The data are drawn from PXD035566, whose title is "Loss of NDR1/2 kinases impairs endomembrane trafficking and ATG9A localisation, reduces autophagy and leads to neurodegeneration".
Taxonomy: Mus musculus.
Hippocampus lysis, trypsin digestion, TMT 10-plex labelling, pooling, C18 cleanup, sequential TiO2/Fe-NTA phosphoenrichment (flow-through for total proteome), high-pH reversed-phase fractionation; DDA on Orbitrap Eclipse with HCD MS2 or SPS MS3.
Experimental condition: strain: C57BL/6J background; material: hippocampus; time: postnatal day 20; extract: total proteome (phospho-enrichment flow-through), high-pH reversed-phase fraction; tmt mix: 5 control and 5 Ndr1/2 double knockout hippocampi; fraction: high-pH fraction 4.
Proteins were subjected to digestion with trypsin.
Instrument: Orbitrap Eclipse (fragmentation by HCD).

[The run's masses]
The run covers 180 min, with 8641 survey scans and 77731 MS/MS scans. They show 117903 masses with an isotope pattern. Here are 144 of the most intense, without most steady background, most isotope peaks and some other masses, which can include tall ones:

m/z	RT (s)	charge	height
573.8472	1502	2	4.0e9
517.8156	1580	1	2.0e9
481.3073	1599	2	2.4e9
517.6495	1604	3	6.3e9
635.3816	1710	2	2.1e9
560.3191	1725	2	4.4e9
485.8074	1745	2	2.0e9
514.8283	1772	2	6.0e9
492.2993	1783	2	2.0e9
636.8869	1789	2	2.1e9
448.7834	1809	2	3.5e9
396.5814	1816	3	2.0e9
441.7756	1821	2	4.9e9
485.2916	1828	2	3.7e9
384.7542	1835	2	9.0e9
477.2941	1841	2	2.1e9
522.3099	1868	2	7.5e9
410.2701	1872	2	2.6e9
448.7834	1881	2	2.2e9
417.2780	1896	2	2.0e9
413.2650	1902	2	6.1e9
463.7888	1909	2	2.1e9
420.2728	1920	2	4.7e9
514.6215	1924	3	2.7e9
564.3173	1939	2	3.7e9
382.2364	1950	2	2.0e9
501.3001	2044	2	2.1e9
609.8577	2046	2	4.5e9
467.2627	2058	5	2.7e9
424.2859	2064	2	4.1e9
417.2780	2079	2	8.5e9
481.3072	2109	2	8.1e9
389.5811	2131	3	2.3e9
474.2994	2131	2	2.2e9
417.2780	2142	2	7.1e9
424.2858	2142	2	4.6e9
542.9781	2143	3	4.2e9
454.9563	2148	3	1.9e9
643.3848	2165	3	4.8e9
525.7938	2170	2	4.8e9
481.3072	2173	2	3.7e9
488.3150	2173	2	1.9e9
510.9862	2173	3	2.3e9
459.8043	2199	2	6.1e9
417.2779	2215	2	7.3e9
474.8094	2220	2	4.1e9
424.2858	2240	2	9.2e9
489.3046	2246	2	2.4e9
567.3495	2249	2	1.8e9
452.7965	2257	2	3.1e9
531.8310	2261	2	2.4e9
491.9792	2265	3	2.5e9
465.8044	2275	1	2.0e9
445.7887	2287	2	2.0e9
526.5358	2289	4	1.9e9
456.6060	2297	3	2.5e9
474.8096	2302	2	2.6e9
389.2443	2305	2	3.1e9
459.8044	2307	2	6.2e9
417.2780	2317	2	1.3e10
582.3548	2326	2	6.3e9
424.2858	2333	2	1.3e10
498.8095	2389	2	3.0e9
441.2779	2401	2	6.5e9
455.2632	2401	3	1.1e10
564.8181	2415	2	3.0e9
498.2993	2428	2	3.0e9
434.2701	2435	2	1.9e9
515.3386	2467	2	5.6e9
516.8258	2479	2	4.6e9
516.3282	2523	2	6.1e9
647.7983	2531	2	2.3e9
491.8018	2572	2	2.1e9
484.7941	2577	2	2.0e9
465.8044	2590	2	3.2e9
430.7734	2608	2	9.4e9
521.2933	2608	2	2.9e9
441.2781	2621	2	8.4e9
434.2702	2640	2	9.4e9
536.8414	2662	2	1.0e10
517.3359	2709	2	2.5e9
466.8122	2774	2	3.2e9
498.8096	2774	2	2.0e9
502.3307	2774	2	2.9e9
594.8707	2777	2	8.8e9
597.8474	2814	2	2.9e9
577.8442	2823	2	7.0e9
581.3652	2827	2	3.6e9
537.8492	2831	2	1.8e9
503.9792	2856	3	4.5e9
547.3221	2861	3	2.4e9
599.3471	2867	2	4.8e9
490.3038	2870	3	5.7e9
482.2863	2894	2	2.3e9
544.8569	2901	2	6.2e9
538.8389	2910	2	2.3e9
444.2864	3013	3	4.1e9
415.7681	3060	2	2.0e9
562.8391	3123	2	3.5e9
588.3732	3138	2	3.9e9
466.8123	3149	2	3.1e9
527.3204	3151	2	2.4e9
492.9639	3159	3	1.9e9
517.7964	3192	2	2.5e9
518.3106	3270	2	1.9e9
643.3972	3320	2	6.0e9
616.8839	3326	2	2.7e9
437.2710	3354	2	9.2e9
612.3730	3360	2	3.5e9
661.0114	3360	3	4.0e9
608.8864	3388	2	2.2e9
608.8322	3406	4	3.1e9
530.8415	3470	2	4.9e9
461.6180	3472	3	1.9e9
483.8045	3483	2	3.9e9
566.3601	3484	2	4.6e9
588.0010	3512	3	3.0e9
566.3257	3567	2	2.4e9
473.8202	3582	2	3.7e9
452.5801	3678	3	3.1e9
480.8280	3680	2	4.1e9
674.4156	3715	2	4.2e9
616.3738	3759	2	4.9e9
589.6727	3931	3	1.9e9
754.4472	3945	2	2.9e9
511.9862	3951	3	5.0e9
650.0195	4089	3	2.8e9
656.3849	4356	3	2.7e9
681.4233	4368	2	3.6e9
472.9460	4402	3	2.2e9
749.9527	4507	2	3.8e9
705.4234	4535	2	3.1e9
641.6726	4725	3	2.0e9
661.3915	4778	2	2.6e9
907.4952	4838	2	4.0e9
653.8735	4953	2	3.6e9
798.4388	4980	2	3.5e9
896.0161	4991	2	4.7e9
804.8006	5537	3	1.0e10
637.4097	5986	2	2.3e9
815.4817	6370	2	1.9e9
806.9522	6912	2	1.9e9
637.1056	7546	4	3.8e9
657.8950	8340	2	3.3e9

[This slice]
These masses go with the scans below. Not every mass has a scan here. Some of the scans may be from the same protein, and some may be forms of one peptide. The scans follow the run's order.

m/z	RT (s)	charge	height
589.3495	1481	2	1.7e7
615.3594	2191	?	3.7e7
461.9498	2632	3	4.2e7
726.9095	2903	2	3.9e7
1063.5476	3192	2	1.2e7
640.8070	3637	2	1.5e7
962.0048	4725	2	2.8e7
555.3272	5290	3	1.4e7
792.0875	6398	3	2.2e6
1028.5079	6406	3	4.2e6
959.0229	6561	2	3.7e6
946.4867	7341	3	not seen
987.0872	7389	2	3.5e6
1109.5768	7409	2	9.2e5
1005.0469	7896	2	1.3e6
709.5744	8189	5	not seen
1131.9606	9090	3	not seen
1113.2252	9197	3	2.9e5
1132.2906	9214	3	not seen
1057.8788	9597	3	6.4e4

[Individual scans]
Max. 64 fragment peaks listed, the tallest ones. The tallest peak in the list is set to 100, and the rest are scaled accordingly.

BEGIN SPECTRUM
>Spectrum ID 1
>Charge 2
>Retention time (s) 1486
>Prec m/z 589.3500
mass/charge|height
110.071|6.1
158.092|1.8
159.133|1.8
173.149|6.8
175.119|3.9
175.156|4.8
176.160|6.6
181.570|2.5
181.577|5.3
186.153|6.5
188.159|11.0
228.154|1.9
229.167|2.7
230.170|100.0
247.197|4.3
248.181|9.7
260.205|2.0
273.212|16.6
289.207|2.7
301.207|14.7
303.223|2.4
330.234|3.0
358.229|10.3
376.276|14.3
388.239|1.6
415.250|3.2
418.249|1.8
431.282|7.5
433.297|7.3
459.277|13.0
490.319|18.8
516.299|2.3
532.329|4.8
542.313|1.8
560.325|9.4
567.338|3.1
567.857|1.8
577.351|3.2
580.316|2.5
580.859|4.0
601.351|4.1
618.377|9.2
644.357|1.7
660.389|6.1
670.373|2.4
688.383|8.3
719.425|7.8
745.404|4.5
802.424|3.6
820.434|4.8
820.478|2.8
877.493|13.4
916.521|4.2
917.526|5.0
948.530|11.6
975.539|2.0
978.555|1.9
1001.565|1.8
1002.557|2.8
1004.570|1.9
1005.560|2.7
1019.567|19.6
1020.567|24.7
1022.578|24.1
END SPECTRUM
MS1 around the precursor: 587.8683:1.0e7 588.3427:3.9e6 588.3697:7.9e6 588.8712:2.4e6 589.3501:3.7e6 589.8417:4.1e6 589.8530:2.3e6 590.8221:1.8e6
Marked peaks: 230.170 (cleaved tag), 273.212 (a1), 301.207 (b1), 330.234 (a2), 358.229 (b2), 376.276 (y1), 431.282 (a3), 433.297 (y2), 459.277 (b3), 490.319 (y3), 532.329 (a4), 542.313 (b4-H2O), 560.325 (b4), 601.351 (y4-NH3), 618.377 (y4), 660.389 (a5), 670.373 (b5-H2O), 688.383 (b5), 719.425 (y5), 745.404 (b6), 802.424 (b7), 820.478 (y6), 877.493 (y7)
Call: (tmt)-AGTTQGGK(tmt) (99%)
From: E3 ubiquitin-protein ligase HUWE1 (Huwe1, Q7TMY8)

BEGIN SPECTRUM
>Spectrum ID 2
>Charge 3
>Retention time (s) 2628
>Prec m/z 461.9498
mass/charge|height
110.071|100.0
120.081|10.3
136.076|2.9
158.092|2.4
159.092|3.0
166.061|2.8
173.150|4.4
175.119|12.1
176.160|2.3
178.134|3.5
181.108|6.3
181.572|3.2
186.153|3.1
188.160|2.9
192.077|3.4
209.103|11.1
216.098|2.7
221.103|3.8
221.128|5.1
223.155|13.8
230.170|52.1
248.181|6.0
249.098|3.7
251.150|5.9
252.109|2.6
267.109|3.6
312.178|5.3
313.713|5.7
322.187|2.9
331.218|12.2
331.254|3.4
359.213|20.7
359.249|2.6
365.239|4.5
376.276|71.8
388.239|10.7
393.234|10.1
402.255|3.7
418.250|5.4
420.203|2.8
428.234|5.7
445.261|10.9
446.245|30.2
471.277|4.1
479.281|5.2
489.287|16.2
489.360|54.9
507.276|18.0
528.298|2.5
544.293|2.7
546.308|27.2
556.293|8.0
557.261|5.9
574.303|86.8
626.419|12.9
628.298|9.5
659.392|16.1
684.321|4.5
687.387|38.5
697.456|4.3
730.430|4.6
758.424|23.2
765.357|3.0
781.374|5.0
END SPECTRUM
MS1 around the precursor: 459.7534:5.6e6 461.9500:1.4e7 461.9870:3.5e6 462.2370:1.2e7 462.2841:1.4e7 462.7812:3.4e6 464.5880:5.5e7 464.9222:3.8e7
Marked peaks: 110.071 (H immonium), 181.108 (int AH-CO), 209.103 (int AH), 216.098 (int SQ), 223.155 (int HI-CO), 230.170 (cleaved tag), 251.150 (int HI), 313.713 (y3++), 322.187 (int LAH), 331.218 (a1), 359.213 (b1), 359.249 (y1-NH3), 376.276 (y1), 418.250 (a2), 428.234 (b2-H2O), 446.245 (b2), 489.360 (y2), 546.308 (a3), 556.293 (b3-H2O), 574.303 (b3), 626.419 (y3), 659.392 (a4), 687.387 (b4), 697.456 (y4), 730.430 (a5), 758.424 (b5)
Call: (tmt)-ESQLAHIK(tmt) (99%)
From: E3 ubiquitin-protein ligase HUWE1 (Huwe1, Q7TMY8)
Likely also present: (tmt)-TGTITTFEHAHNMR, 4+, precursor 461.99. Ions: 175.119 (y1), 388.239 (b2), 420.203 (y3), 489.287 (b3), 557.261 (y4), 628.298 (y5), 765.357 (y6)

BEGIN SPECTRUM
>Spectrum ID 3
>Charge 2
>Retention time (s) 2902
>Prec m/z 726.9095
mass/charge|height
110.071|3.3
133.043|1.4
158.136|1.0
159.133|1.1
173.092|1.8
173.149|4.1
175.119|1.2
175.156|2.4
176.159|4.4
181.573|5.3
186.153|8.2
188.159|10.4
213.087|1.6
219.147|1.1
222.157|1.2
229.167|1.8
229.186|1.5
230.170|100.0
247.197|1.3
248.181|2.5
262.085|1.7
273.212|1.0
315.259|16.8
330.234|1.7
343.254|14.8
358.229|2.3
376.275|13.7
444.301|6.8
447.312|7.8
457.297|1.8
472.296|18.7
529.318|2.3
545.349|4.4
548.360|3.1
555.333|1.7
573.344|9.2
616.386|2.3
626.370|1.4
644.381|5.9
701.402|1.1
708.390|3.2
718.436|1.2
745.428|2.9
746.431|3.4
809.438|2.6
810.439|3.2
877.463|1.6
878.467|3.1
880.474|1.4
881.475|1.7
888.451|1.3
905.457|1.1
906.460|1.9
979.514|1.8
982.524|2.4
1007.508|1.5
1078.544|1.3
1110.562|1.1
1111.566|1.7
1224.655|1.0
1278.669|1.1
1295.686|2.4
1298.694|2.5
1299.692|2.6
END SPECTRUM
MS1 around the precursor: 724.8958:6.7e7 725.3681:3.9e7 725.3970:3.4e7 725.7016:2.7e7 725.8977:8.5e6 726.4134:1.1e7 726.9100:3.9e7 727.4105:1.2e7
Marked peaks: 133.043 (C(cam) immonium), 230.170 (cleaved tag), 315.259 (a1), 343.254 (b1), 376.275 (y1), 444.301 (a2), 447.312 (y2), 472.296 (b2), 545.349 (a3), 548.360 (y3), 555.333 (b3-H2O), 573.344 (b3), 616.386 (a4), 626.370 (b4-H2O), 644.381 (b4), 708.390 (y4), 745.428 (b5), 809.438 (y5), 877.463 (a6), 880.474 (y6), 905.457 (b6), 1110.562 (y8)
Call: (tmt)-LETATC(cam)TAK(tmt) (99%)
From: Probable phospholipid-transporting ATPase IIA (Atp9a, O70228)

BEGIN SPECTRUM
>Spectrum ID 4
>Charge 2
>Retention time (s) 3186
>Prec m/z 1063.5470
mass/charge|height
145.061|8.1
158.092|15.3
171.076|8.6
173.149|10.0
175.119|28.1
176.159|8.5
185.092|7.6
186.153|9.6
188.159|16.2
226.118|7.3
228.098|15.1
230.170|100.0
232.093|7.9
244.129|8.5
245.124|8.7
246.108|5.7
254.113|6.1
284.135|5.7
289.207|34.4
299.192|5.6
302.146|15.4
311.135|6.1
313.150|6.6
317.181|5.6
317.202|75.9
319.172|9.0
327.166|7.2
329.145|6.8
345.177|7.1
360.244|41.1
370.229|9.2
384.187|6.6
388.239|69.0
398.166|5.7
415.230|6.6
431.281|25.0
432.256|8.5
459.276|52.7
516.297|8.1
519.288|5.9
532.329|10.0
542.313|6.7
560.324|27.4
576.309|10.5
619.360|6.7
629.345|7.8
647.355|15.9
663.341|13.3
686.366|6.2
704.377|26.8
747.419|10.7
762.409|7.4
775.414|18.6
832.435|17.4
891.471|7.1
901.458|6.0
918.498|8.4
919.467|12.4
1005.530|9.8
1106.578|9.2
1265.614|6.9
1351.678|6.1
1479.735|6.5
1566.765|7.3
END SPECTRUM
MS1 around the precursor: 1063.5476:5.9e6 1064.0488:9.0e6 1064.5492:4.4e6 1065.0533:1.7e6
Marked peaks: 145.061 (int SG), 158.092 (y1-NH3), 175.119 (y1), 226.118 (int AAT-H2O), 228.098 (int TSG-H2O), 230.170 (cleaved tag), 232.093 (int SGS), 244.129 (int AAT), 245.124 (y2-NH3), 246.108 (int TSG), 289.207 (a1), 302.146 (y3-NH3), 317.202 (b1), 319.172 (y3), 345.177 (int TSGV), 360.244 (a2), 370.229 (b2-H2O), 388.239 (b2), 415.230 (y4-NH3), 431.281 (a3), 432.256 (y4), 459.276 (b3), 519.288 (y5), 532.329 (a4), 542.313 (b4-H2O), 560.324 (b4), 576.309 (y6), 619.360 (a5), 629.345 (b5-H2O), 647.355 (b5), 663.341 (y7), 686.366 (b6-H2O), 704.377 (b6), 747.419 (a7), 762.409 (y8), 775.414 (b7), 832.435 (b8), 891.471 (a9), 901.458 (b9-H2O), 918.498 (y10), 919.467 (b9), 1005.530 (y11), 1106.578 (y12), 1265.614 (b13), 1351.678 (y15), 1479.735 (y17), 1566.765 (y18)
Call: (tmt)-SAATSGAGSTTSGVVSGSLGSR (99%)
From: E3 ubiquitin-protein ligase HUWE1 (Huwe1, Q7TMY8)

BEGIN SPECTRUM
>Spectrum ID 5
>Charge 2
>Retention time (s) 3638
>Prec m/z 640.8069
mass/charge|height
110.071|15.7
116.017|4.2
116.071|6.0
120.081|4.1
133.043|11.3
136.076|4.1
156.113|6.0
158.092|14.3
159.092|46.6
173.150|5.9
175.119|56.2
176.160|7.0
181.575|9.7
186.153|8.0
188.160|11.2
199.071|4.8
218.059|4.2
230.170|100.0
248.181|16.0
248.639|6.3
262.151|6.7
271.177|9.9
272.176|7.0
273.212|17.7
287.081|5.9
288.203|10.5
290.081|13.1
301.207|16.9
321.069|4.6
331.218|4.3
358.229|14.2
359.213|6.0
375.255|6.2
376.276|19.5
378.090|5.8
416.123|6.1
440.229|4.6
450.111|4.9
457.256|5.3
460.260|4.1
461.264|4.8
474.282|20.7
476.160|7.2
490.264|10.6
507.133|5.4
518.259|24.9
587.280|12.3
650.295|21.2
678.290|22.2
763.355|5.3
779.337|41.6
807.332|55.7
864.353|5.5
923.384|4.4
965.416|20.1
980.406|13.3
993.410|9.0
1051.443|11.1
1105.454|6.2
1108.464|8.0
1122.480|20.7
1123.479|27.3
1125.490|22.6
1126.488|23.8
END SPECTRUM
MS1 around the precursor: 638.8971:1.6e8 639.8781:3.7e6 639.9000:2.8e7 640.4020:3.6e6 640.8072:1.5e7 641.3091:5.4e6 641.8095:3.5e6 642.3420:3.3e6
Marked peaks: 133.043 (C(cam) immonium), 158.092 (y1-NH3), 159.092 (W immonium), 175.119 (y1), 230.170 (cleaved tag), 271.177 (y2-NH3), 273.212 (a1), 288.203 (y2), 301.207 (b1), 358.229 (b2), 378.090 (int GC(cam)C(cam)), 450.111 (int C(cam)C(cam)E), 457.256 (y3-NH3), 474.282 (y3), 476.160 (int C(cam)EW), 490.264 (a3), 507.133 (int GC(cam)C(cam)E), 518.259 (b3), 650.295 (a4), 678.290 (b4), 763.355 (y5), 779.337 (a5), 807.332 (b5), 923.384 (y6), 965.416 (a6), 980.406 (y7), 993.410 (b6)
Call: (tmt)-AGC(cam)C(cam)EWLR (99%)
From: Probable phospholipid-transporting ATPase IIA (Atp9a, O70228)

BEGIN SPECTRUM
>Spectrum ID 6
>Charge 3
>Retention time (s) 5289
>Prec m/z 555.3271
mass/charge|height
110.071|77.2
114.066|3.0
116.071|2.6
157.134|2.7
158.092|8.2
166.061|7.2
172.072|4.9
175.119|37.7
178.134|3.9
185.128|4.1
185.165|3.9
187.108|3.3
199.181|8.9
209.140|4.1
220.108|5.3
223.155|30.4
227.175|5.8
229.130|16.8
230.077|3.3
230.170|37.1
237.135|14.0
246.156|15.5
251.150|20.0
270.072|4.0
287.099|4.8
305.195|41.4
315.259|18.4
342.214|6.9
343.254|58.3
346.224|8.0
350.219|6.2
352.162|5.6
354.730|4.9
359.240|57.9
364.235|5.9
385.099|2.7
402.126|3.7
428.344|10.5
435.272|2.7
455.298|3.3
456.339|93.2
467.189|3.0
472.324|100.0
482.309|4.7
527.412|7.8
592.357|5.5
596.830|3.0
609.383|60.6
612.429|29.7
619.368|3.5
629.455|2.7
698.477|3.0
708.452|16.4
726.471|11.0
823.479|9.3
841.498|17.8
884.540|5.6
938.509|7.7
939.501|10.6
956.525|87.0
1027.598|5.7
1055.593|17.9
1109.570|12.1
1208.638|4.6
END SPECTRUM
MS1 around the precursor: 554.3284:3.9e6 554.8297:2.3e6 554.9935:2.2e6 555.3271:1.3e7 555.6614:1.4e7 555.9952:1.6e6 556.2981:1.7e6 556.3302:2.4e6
Marked peaks: 110.071 (H immonium), 157.134 (int IA-CO), 158.092 (y1-NH3), 172.072 (int GN), 175.119 (y1), 185.128 (int IA), 199.181 (int II-CO), 209.140 (int VH-CO), 223.155 (int HI-CO), 227.175 (int II), 229.130 (y2-NH3), 230.077 (int ND), 230.170 (cleaved tag), 237.135 (int VH), 246.156 (y2), 251.150 (int HI), 287.099 (int GND), 305.195 (y5++), 315.259 (a1), 342.214 (y3-NH3), 343.254 (b1), 350.219 (int VHI), 352.162 (int DVH), 354.730 (y6++), 359.240 (y3), 364.235 (int HII), 402.126 (int GNDD), 428.344 (a2), 435.272 (int HIIA), 455.298 (y4-NH3), 456.339 (b2), 467.189 (int DDVH), 472.324 (y4), 527.412 (a3), 592.357 (y5-NH3), 596.830 (b9++), 609.383 (y5), 612.429 (b4), 698.477 (a5), 708.452 (y6), 726.471 (b5), 823.479 (y7), 841.498 (b6), 938.509 (y8), 939.501 (b7-NH3), 956.525 (b7), 1027.598 (a8), 1055.593 (b8), 1109.570 (y10), 1208.638 (y11)
Call: (tmt)-LLVGNDDVHIIAR (99%)
From: E3 ubiquitin-protein ligase HUWE1 (Huwe1, Q7TMY8)

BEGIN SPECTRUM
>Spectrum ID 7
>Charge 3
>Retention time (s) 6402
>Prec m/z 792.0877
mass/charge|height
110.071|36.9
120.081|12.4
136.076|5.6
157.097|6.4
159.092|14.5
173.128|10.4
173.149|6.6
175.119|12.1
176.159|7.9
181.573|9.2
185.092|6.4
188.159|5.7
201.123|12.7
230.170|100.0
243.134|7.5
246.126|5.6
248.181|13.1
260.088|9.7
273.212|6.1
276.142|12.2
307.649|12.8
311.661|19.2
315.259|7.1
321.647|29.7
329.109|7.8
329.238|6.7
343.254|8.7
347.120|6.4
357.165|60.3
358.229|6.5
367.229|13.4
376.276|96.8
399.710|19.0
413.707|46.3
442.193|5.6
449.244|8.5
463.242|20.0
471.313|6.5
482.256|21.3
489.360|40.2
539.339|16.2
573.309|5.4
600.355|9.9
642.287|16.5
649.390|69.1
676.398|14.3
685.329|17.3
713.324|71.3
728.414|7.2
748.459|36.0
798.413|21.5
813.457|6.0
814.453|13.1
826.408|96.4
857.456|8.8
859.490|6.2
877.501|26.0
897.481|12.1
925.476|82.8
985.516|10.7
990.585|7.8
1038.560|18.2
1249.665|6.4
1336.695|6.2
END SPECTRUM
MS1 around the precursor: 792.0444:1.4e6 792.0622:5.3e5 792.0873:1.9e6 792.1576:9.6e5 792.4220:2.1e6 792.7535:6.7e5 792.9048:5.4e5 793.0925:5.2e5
Marked peaks: 110.071 (H immonium), 173.128 (int IS-CO), 201.123 (int IS), 230.170 (cleaved tag), 243.134 (int LE), 260.088 (int SGD), 321.647 (b3++), 347.120 (int SGDS), 357.165 (b4++), 367.229 (b1), 376.276 (y1), 413.707 (b5++), 463.242 (b6++), 482.256 (b2), 489.360 (y2), 642.287 (b3), 649.390 (y3), 685.329 (a4), 713.324 (b4), 748.459 (y4), 798.413 (a5), 826.408 (b5), 859.490 (y5-H2O), 877.501 (y5), 897.481 (a6), 925.476 (b6), 990.585 (y6), 1038.560 (b7), 1249.665 (y9), 1336.695 (y10)
Call: (tmt)-HDC(cam)ALVISGDSLEVC(cam)LK(tmt) (99%)
From: Probable phospholipid-transporting ATPase IIA (Atp9a, O70228)

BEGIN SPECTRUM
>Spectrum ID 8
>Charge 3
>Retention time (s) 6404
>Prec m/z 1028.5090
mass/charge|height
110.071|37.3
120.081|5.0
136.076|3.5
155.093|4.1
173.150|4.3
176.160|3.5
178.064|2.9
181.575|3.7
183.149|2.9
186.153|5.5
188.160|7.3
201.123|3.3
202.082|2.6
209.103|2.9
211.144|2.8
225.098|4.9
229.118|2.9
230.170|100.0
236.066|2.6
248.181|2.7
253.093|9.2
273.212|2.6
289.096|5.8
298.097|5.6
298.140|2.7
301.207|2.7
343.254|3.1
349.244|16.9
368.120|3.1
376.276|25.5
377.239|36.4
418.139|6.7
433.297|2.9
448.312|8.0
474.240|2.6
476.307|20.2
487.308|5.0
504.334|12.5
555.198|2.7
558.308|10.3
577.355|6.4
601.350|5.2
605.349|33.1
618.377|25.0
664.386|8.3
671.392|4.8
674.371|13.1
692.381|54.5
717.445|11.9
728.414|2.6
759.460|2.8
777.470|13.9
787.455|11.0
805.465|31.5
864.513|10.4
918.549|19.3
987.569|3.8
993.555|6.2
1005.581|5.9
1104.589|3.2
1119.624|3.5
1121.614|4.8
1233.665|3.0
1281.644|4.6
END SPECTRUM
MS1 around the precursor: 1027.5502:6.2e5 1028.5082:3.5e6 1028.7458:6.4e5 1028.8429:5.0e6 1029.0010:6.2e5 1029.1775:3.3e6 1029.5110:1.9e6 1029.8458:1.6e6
Marked peaks: 110.071 (H immonium), 120.081 (F immonium), 201.123 (int SI), 202.082 (int SN), 225.098 (int DH-CO), 229.118 (int VE), 230.170 (cleaved tag), 253.093 (int DH), 289.096 (int C(cam)Q), 298.097 (int HC(cam)), 349.244 (a1), 368.120 (int DDH), 376.276 (y1), 377.239 (b1), 418.139 (int C(cam)QE), 448.312 (a2), 476.307 (b2), 487.308 (y2-NH3), 504.334 (y2), 555.198 (int HC(cam)QE), 577.355 (a3), 601.350 (y3-NH3), 605.349 (b3), 618.377 (y3), 664.386 (a4), 674.371 (b4-H2O), 692.381 (b4), 717.445 (y4), 777.470 (a5), 787.455 (b5-H2O), 805.465 (b5), 864.513 (y5), 918.549 (b6), 987.569 (b7-H2O), 993.555 (y6), 1005.581 (b7), 1104.589 (y7-NH3), 1119.624 (b8), 1121.614 (y7), 1233.665 (b9), 1281.644 (y8)
Call: (tmt)-FVESILSNNTTDDHC(cam)QEFVNQK(tmt) (99%)
From: E3 ubiquitin-protein ligase HUWE1 (Huwe1, Q7TMY8)

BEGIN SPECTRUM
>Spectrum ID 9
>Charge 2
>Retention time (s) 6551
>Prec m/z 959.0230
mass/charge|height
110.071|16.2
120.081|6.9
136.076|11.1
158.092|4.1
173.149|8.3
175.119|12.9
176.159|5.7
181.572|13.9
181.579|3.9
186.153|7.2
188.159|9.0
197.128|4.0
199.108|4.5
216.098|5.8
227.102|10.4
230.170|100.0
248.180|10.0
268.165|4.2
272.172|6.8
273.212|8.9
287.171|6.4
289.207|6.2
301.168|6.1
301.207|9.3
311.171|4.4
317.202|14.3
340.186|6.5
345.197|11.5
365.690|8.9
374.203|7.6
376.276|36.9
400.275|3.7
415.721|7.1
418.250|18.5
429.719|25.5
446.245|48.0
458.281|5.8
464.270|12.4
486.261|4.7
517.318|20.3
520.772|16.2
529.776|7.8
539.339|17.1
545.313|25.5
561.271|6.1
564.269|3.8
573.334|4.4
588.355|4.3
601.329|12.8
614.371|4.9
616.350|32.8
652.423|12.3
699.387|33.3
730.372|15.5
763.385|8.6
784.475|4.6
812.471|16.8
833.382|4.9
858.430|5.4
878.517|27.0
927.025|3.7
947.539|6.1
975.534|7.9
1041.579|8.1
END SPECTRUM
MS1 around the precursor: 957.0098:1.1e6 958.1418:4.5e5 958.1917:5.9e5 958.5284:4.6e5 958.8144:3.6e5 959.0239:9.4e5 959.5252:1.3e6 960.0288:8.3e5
Marked peaks: 136.076 (Y immonium), 230.170 (cleaved tag), 289.207 (a1), 317.202 (b1), 340.186 (int PEL), 376.276 (y1), 418.250 (a2), 446.245 (b2), 517.318 (a3), 539.339 (y2), 545.313 (b3), 588.355 (a4), 616.350 (b4), 652.423 (y3), 699.387 (b5-CH4SO), 763.385 (b5), 812.471 (b6-CH4SO), 878.517 (y5), 927.025 (prec-CH4SO++), 975.534 (b7-CH4SO), 1041.579 (y6)
Call: (tmt)-SEVAM(ox)LYPELYK(tmt) (99%)
From: Probable phospholipid-transporting ATPase IIA (Atp9a, O70228)

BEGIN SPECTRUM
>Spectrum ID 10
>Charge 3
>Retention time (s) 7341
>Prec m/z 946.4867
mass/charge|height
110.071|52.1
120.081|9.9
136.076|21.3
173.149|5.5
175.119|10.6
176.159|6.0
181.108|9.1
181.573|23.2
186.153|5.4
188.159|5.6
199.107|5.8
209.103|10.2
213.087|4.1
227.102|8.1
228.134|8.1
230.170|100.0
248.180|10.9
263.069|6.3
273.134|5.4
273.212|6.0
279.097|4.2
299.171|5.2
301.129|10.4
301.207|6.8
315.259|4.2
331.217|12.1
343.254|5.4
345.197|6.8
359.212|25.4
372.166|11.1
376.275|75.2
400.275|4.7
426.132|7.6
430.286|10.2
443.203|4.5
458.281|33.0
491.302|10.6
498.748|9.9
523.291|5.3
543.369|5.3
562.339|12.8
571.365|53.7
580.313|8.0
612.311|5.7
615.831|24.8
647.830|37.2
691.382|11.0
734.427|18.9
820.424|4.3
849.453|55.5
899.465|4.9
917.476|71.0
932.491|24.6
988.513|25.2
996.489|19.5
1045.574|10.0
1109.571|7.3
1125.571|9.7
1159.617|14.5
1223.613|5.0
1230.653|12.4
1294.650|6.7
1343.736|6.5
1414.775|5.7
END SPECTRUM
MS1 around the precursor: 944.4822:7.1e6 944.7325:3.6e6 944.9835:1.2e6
Marked peaks: 110.071 (H immonium), 136.076 (Y immonium), 181.108 (int HA-CO), 199.107 (int PE-CO), 209.103 (int HA), 227.102 (int PE), 228.134 (int LN), 230.170 (cleaved tag), 263.069 (int DM(ox)), 273.134 (int YH-CO), 279.097 (int YD), 299.171 (int LNA), 301.129 (int YH), 331.217 (a1), 359.212 (b1), 372.166 (int AYH), 376.275 (y1), 426.132 (int YDM(ox)), 430.286 (a2), 443.203 (int AAYH), 458.281 (b2), 491.302 (y2), 543.369 (a3), 562.339 (y3), 571.365 (b3), 691.382 (y4), 734.427 (b4), 820.424 (y5), 849.453 (b5), 899.465 (y6-H2O), 917.476 (y6), 932.491 (b6-CH4SO), 988.513 (y7), 996.489 (b6), 1045.574 (b7-CH4SO), 1109.571 (b7), 1125.571 (y8), 1159.617 (b8-CH4SO), 1223.613 (b8), 1230.653 (b9-CH4SO), 1294.650 (b9), 1343.736 (b10-CH4SO), 1414.775 (b11-CH4SO)
Call: (tmt)-EVIYDM(ox)LNALAAYHAPEEADK(tmt) (99%)
From: E3 ubiquitin-protein ligase HUWE1 (Huwe1, Q7TMY8)

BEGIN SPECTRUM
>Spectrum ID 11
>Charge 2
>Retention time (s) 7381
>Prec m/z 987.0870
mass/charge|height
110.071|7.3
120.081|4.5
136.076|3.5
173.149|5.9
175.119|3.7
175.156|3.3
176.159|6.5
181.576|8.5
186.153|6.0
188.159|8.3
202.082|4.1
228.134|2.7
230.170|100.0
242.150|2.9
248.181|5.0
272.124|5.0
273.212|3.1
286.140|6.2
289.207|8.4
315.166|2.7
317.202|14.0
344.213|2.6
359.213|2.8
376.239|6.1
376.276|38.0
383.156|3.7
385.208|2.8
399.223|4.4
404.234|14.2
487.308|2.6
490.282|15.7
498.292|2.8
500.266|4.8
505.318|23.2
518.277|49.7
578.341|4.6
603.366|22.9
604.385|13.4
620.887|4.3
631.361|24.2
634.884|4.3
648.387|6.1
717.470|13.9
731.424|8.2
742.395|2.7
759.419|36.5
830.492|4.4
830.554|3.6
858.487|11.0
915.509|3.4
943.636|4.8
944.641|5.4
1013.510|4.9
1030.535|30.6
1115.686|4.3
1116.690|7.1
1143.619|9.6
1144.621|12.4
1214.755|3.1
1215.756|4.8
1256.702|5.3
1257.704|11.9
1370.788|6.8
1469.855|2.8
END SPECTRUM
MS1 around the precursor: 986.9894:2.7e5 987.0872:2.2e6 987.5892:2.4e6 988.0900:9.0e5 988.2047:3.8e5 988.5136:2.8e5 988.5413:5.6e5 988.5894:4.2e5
Marked peaks: 202.082 (int SN), 228.134 (int NI), 230.170 (cleaved tag), 242.150 (int IQ), 272.124 (int VGD), 286.140 (int GDL), 289.207 (a1), 315.166 (int SNI), 317.202 (b1), 376.239 (a2), 376.276 (y1), 385.208 (int VGDL), 399.223 (int GDLI), 404.234 (b2), 487.308 (y2-H2O), 490.282 (a3), 500.266 (b3-H2O), 505.318 (y2), 518.277 (b3), 603.366 (a4), 604.385 (y3), 631.361 (b4), 717.470 (y4), 731.424 (a5), 742.395 (b5-NH3), 759.419 (b5), 830.492 (a6), 830.554 (y5), 858.487 (b6), 915.509 (b7), 943.636 (y6), 944.641 (y6 isotope), 1013.510 (b8-NH3), 1030.535 (b8), 1115.686 (y8), 1143.619 (b9), 1144.621 (b9 isotope), 1214.755 (y9), 1256.702 (b10)
Call: (tmt)-SSNIQVGDLILVEK(tmt) (99%)
From: Probable phospholipid-transporting ATPase IIA (Atp9a, O70228)

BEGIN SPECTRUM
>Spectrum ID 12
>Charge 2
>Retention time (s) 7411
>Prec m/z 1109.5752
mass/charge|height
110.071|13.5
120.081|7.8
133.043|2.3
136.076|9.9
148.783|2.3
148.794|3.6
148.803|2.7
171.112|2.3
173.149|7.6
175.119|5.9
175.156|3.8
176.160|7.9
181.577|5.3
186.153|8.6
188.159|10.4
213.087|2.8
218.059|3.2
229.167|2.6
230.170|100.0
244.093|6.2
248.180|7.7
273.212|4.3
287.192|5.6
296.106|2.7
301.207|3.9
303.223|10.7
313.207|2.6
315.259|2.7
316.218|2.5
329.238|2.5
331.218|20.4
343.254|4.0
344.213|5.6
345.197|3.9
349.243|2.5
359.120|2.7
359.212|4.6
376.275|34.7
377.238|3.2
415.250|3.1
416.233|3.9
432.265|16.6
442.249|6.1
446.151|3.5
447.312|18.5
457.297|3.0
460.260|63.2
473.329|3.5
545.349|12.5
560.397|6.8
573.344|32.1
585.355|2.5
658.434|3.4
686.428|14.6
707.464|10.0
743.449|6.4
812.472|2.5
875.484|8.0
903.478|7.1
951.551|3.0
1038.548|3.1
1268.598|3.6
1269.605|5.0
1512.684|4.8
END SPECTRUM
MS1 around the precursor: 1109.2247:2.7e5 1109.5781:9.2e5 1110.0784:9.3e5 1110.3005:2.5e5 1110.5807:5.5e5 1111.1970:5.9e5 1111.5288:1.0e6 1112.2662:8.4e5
Marked peaks: 120.081 (F immonium), 133.043 (C(cam) immonium), 136.076 (Y immonium), 171.112 (int LG), 218.059 (int GC(cam)), 230.170 (cleaved tag), 244.093 (int DQ), 303.223 (a1), 331.218 (b1), 359.120 (int DQD), 376.275 (y1), 432.265 (a2), 442.249 (b2-H2O), 446.151 (int SDQD), 447.312 (y2), 460.260 (b2), 545.349 (a3), 560.397 (y3), 573.344 (b3), 658.434 (a4), 686.428 (b4), 707.464 (y4), 743.449 (b5), 875.484 (a6), 903.478 (b6), 1268.598 (b9), 1269.605 (b9 isotope)
Call: (tmt)-TELLGC(cam)YSDQDFLAK(tmt) (99%)
From: Mitoguardin 2 (Miga2, Q8BK03)

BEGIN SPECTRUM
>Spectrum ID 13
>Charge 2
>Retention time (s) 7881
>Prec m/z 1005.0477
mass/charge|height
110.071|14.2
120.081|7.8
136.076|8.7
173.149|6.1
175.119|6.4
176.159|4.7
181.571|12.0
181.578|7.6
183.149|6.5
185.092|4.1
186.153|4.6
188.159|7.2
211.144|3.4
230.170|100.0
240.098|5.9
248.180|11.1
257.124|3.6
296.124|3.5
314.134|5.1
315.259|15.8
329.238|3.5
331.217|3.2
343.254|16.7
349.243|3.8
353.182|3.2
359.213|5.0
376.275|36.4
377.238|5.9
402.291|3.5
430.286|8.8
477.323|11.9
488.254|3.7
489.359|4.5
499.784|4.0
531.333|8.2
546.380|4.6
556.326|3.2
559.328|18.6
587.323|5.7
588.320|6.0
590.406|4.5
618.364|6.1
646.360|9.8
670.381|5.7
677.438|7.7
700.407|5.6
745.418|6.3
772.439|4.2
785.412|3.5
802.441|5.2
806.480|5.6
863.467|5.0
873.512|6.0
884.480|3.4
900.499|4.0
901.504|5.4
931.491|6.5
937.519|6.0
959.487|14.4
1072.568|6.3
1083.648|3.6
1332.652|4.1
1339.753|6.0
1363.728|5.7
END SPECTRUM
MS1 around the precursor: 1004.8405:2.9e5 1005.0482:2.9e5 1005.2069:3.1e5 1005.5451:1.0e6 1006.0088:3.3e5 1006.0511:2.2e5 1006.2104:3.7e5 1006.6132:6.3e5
Marked peaks: 230.170 (cleaved tag), 296.124 (int ESP-H2O), 314.134 (int ESP), 315.259 (a1), 343.254 (b1), 376.275 (y1), 402.291 (a2), 430.286 (b2), 477.323 (y2), 531.333 (a3), 559.328 (b3), 590.406 (y3), 618.364 (a4), 646.360 (b4), 677.438 (y4), 806.480 (y5), 931.491 (a7), 937.519 (y6), 959.487 (b7), 1072.568 (b8), 1332.652 (b10), 1363.728 (y10)
Call: (tmt)-ISESPSEIMESLTK(tmt) (99%)
From: E3 ubiquitin-protein ligase HUWE1 (Huwe1, Q7TMY8)

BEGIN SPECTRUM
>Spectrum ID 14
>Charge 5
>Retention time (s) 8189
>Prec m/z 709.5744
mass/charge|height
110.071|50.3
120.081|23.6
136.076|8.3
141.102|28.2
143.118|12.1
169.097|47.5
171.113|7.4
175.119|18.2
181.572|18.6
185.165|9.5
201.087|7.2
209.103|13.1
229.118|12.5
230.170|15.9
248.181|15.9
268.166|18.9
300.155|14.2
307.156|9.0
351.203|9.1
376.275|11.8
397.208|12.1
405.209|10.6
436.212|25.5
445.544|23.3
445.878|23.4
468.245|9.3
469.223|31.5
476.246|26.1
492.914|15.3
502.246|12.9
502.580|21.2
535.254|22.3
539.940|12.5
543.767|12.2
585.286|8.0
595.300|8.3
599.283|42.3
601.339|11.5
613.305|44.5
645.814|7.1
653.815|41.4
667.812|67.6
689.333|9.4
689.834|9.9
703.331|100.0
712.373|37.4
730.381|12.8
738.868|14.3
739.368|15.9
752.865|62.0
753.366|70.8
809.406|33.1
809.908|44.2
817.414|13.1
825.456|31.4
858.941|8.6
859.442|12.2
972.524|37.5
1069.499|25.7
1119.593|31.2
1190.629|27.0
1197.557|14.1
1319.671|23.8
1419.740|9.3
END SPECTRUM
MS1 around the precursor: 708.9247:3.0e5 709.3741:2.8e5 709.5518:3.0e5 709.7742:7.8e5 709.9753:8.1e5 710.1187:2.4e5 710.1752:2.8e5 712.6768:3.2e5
Marked peaks: 110.071 (H immonium), 120.081 (F immonium), 141.102 (int PA-CO), 143.118 (int AV-CO), 169.097 (int PA), 171.113 (int AV), 175.119 (y1), 201.087 (int EA), 209.103 (int HA), 229.118 (int VE), 230.170 (cleaved tag), 268.166 (int PAV), 300.155 (int AVE), 307.156 (y5++), 397.208 (int PAVE), 405.209 (y3), 445.544 (b9+++), 445.878 (b9+++ isotope), 468.245 (int PAVEA), 469.223 (b10+++), 476.246 (y4), 502.246 (b11+++), 502.580 (b11+++ isotope), 535.254 (b7++), 539.940 (b12+++), 595.300 (y5-H2O), 599.283 (b8++), 601.339 (b3), 613.305 (y5), 667.812 (b9++), 703.331 (b10++), 712.373 (y6), 730.381 (b4), 752.865 (b11++), 753.366 (b11++ isotope), 809.406 (b12++), 809.908 (b12++ isotope), 817.414 (b5), 825.456 (y7), 858.941 (b13++), 859.442 (b13++ isotope), 972.524 (y8), 1069.499 (b7), 1119.593 (y9), 1190.629 (y10), 1197.557 (b8), 1319.671 (y11)
Call: (tmt)-ELEESHDQHAVLVLQPAVEAFFLVHATER (99%)
From: E3 ubiquitin-protein ligase HUWE1 (Huwe1, Q7TMY8)

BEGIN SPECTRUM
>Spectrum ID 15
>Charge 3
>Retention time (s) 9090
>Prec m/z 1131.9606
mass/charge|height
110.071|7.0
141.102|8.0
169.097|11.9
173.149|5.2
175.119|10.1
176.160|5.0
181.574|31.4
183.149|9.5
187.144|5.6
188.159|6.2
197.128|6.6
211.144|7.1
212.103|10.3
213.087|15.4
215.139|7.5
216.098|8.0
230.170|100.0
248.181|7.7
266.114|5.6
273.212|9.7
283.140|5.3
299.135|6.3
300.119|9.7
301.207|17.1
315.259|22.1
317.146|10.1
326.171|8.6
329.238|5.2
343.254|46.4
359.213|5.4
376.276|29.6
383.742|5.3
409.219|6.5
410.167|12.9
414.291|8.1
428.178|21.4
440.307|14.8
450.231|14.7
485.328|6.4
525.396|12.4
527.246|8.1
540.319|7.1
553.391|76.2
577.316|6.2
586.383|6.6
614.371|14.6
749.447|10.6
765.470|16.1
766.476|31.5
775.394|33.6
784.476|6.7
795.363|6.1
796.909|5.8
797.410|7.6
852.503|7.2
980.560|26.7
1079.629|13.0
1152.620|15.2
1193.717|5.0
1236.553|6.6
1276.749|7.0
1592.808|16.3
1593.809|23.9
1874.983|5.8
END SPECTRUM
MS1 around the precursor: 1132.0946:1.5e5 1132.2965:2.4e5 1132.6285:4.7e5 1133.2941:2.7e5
Marked peaks: 230.170 (cleaved tag), 283.140 (int NPA), 300.119 (int PDS), 315.259 (a1), 326.171 (int IPD), 343.254 (b1), 376.276 (y1), 383.742 (y4++), 428.178 (int PDSQ), 440.307 (b2), 525.396 (a3), 527.246 (int PDSQV), 553.391 (b3), 586.383 (y3-NH3), 749.447 (y4-NH3), 765.470 (b5), 766.476 (y4), 796.909 (y12++), 797.410 (y12++ isotope), 852.503 (b6), 980.560 (b7), 1079.629 (b8), 1152.620 (y8), 1592.808 (y12), 1593.809 (y12 isotope)
Call: (tmt)-LPIPDSQVLTINPALPVEDAAEDYARK(tmt) (90%)
From: 6-phosphogluconolactonase (Pgls, Q9CQ60)

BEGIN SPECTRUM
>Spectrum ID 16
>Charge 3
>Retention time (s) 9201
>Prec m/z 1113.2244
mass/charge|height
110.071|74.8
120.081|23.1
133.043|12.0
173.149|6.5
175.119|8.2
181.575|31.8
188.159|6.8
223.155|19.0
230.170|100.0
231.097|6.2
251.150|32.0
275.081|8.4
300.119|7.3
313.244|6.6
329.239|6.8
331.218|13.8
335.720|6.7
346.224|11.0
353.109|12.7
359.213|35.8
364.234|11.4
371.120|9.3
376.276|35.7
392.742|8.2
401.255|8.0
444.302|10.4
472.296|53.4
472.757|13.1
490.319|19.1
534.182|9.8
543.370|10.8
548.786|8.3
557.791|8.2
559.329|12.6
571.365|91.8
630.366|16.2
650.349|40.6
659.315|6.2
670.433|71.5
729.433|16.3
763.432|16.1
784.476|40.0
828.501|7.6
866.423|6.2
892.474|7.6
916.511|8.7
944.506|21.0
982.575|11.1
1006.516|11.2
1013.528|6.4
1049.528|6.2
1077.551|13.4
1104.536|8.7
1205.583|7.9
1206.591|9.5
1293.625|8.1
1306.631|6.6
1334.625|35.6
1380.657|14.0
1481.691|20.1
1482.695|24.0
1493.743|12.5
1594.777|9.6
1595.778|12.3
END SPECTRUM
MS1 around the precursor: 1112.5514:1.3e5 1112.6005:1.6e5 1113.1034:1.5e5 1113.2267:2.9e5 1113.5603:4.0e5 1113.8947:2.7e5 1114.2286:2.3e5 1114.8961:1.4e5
Marked peaks: 110.071 (H immonium), 120.081 (F immonium), 133.043 (C(cam) immonium), 223.155 (int IH-CO), 230.170 (cleaved tag), 231.097 (int TE), 251.150 (int IH), 275.081 (int NC(cam)), 331.218 (a1), 359.213 (b1), 364.234 (int IHL), 376.276 (y1), 444.302 (a2), 472.296 (b2), 490.319 (y2), 534.182 (int VNC(cam)C(cam)), 543.370 (a3), 571.365 (b3), 650.349 (y3), 670.433 (b4), 763.432 (y4), 784.476 (b5), 866.423 (b12++), 892.474 (y5), 916.511 (a6), 944.506 (b6), 1006.516 (y6), 1077.551 (y7), 1104.536 (b7), 1205.583 (b8), 1206.591 (y8), 1293.625 (y9), 1306.631 (a9), 1334.625 (b9), 1380.657 (y10), 1481.691 (b10), 1482.695 (b10 isotope), 1493.743 (y11), 1594.777 (b11), 1595.778 (b11 isotope)
Call: (tmt)-ELVVNC(cam)C(cam)TEFIHLISSEANEIC(cam)NK(tmt) (99%)
From: Protein Dr1 (Dr1, Q91WV0)

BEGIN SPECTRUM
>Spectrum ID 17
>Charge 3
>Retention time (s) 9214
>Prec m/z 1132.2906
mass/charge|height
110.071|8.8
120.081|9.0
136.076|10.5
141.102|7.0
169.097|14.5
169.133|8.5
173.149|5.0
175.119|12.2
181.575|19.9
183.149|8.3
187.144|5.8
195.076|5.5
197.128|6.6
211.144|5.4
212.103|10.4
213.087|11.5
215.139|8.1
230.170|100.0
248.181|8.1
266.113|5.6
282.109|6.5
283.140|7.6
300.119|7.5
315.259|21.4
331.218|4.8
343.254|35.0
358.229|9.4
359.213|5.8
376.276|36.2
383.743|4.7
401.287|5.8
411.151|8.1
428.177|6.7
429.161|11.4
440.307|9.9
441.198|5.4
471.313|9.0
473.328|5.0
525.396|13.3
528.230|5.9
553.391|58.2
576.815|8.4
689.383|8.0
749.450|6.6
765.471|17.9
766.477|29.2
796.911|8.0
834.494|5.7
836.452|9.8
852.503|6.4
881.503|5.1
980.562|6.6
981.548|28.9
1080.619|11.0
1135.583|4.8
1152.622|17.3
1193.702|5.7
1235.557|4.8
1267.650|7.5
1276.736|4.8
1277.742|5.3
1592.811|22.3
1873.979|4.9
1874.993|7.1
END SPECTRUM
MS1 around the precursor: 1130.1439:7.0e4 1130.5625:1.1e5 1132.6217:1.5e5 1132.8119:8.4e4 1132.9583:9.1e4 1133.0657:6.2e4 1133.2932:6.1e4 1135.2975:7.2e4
Relative to scan 15, this peptide measures about 0.99 Da heavier. Shared peaks include that scan's b5, b6, y1, y4, y4++, y8, y12 and y12++. Shifted by that mass: scan 15's b7 to 981.548, b8 to 1080.619.
Marked peaks: 136.076 (Y immonium), 141.102 (int PA-CO), 169.097 (int PA), 169.133 (int PV-CO), 183.149 (int PI-CO), 187.144 (int LT-CO), 197.128 (int PV), 211.144 (int PI), 212.103 (int NP), 213.087 (int PD), 215.139 (int LT), 230.170 (cleaved tag), 282.109 (int PDS-H2O), 283.140 (int NPA), 300.119 (int PDS), 315.259 (a1), 343.254 (b1), 376.276 (y1), 383.743 (y4++), 429.161 (int PDSQ(deam)), 440.307 (b2), 441.198 (int PVED), 525.396 (a3), 528.230 (int PDSQ(deam)V), 553.391 (b3), 576.815 (y8++), 749.450 (y4-NH3), 765.471 (b5), 766.477 (y4), 796.911 (y12++), 834.494 (b6-H2O), 852.503 (b6), 881.503 (y5), 981.548 (b7), 1080.619 (b8), 1152.622 (y8), 1193.702 (b9), 1267.650 (y9), 1276.736 (b10-H2O), 1277.742 (b10-H2O isotope), 1592.811 (y12), 1873.979 (y15), 1874.993 (y15 isotope)
Call: (tmt)-LPIPDSQ(deam)VLTINPALPVEDAAEDYARK(tmt) (98%)
From: 6-phosphogluconolactonase (Pgls, Q9CQ60)

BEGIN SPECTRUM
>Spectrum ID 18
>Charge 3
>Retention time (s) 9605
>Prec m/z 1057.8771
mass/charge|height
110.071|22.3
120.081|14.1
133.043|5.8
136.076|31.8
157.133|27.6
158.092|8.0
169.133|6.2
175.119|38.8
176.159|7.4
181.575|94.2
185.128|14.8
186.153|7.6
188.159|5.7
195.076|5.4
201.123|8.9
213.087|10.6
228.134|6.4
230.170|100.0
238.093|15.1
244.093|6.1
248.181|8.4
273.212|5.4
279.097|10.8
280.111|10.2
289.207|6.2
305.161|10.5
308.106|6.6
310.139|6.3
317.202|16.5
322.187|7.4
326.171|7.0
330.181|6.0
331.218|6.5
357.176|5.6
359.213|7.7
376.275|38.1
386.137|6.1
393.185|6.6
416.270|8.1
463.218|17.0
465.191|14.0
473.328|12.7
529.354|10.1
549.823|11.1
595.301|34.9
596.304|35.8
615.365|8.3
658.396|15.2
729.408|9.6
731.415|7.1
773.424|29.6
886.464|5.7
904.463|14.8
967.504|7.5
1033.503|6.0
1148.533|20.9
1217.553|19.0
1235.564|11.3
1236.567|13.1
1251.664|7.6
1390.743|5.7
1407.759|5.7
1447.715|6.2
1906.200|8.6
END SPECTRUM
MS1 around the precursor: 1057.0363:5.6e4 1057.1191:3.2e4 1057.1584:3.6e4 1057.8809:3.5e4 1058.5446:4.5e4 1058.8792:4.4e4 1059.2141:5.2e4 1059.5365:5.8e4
Marked peaks: 158.092 (y1-NH3), 175.119 (y1), 230.170 (cleaved tag), 289.207 (a1), 310.139 (int PPD), 317.202 (b1), 326.171 (int PDI), 331.218 (y2), 416.270 (b2), 529.354 (b3), 549.823 (y10++), 658.396 (b4), 773.424 (b5), 904.463 (b6), 1033.503 (b7), 1148.533 (b8), 1217.553 (b9-H2O), 1235.564 (b9), 1236.567 (b9 isotope), 1390.743 (y13-NH3), 1407.759 (y13), 1447.715 (b11)
Call: (tmt)-SVLEDMEDSVLAVM(ox)PPDIAAEAQALRR (99%)
From: E3 ubiquitin-protein ligase HUWE1 (Huwe1, Q7TMY8)

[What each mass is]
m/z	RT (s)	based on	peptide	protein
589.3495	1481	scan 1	(tmt)-AGTTQGGK(tmt)	Huwe1
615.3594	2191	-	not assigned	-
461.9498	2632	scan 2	(tmt)-ESQLAHIK(tmt)	Huwe1
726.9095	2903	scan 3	(tmt)-LETATC(cam)TAK(tmt)	Atp9a
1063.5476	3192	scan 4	(tmt)-SAATSGAGSTTSGVVSGSLGSR	Huwe1
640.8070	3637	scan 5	(tmt)-AGC(cam)C(cam)EWLR	Atp9a
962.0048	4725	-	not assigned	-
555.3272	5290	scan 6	(tmt)-LLVGNDDVHIIAR	Huwe1
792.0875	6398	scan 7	(tmt)-HDC(cam)ALVISGDSLEVC(cam)LK(tmt)	Atp9a
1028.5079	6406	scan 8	(tmt)-FVESILSNNTTDDHC(cam)QEFVNQK(tmt)	Huwe1
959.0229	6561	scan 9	(tmt)-SEVAM(ox)LYPELYK(tmt)	Atp9a
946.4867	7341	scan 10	(tmt)-EVIYDM(ox)LNALAAYHAPEEADK(tmt)	Huwe1
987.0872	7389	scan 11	(tmt)-SSNIQVGDLILVEK(tmt)	Atp9a
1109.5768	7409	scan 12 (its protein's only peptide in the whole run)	(tmt)-TELLGC(cam)YSDQDFLAK(tmt)	Miga2 (rests on one peptide)
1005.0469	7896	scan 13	(tmt)-ISESPSEIMESLTK(tmt)	Huwe1
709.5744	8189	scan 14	(tmt)-ELEESHDQHAVLVLQPAVEAFFLVHATER	Huwe1
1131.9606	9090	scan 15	(tmt)-LPIPDSQVLTINPALPVEDAAEDYARK(tmt)	Pgls
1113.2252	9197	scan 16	(tmt)-ELVVNC(cam)C(cam)TEFIHLISSEANEIC(cam)NK(tmt)	Dr1
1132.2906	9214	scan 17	(tmt)-LPIPDSQ(deam)VLTINPALPVEDAAEDYARK(tmt)	Pgls
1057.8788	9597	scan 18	(tmt)-SVLEDMEDSVLAVM(ox)PPDIAAEAQALRR	Huwe1

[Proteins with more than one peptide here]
- Scans 1, 2, 4, 6, 8, 10, 13, 14 and 18: 9 peptides of E3 ubiquitin-protein ligase HUWE1 (Huwe1, Q7TMY8). These scans cover residues 232-245, 776-797, 981-988, 1844-1865, 1944-1964, 2606-2618, 3072-3098, 3869-3897 and 3908-3915 of its 4377 residues.
- Scans 3, 5, 7, 9 and 11: 5 peptides of Probable phospholipid-transporting ATPase IIA (Atp9a, O70228). These scans cover residues 22-29, 152-165, 681-689, 723-739 and 900-911 of its 1047 residues.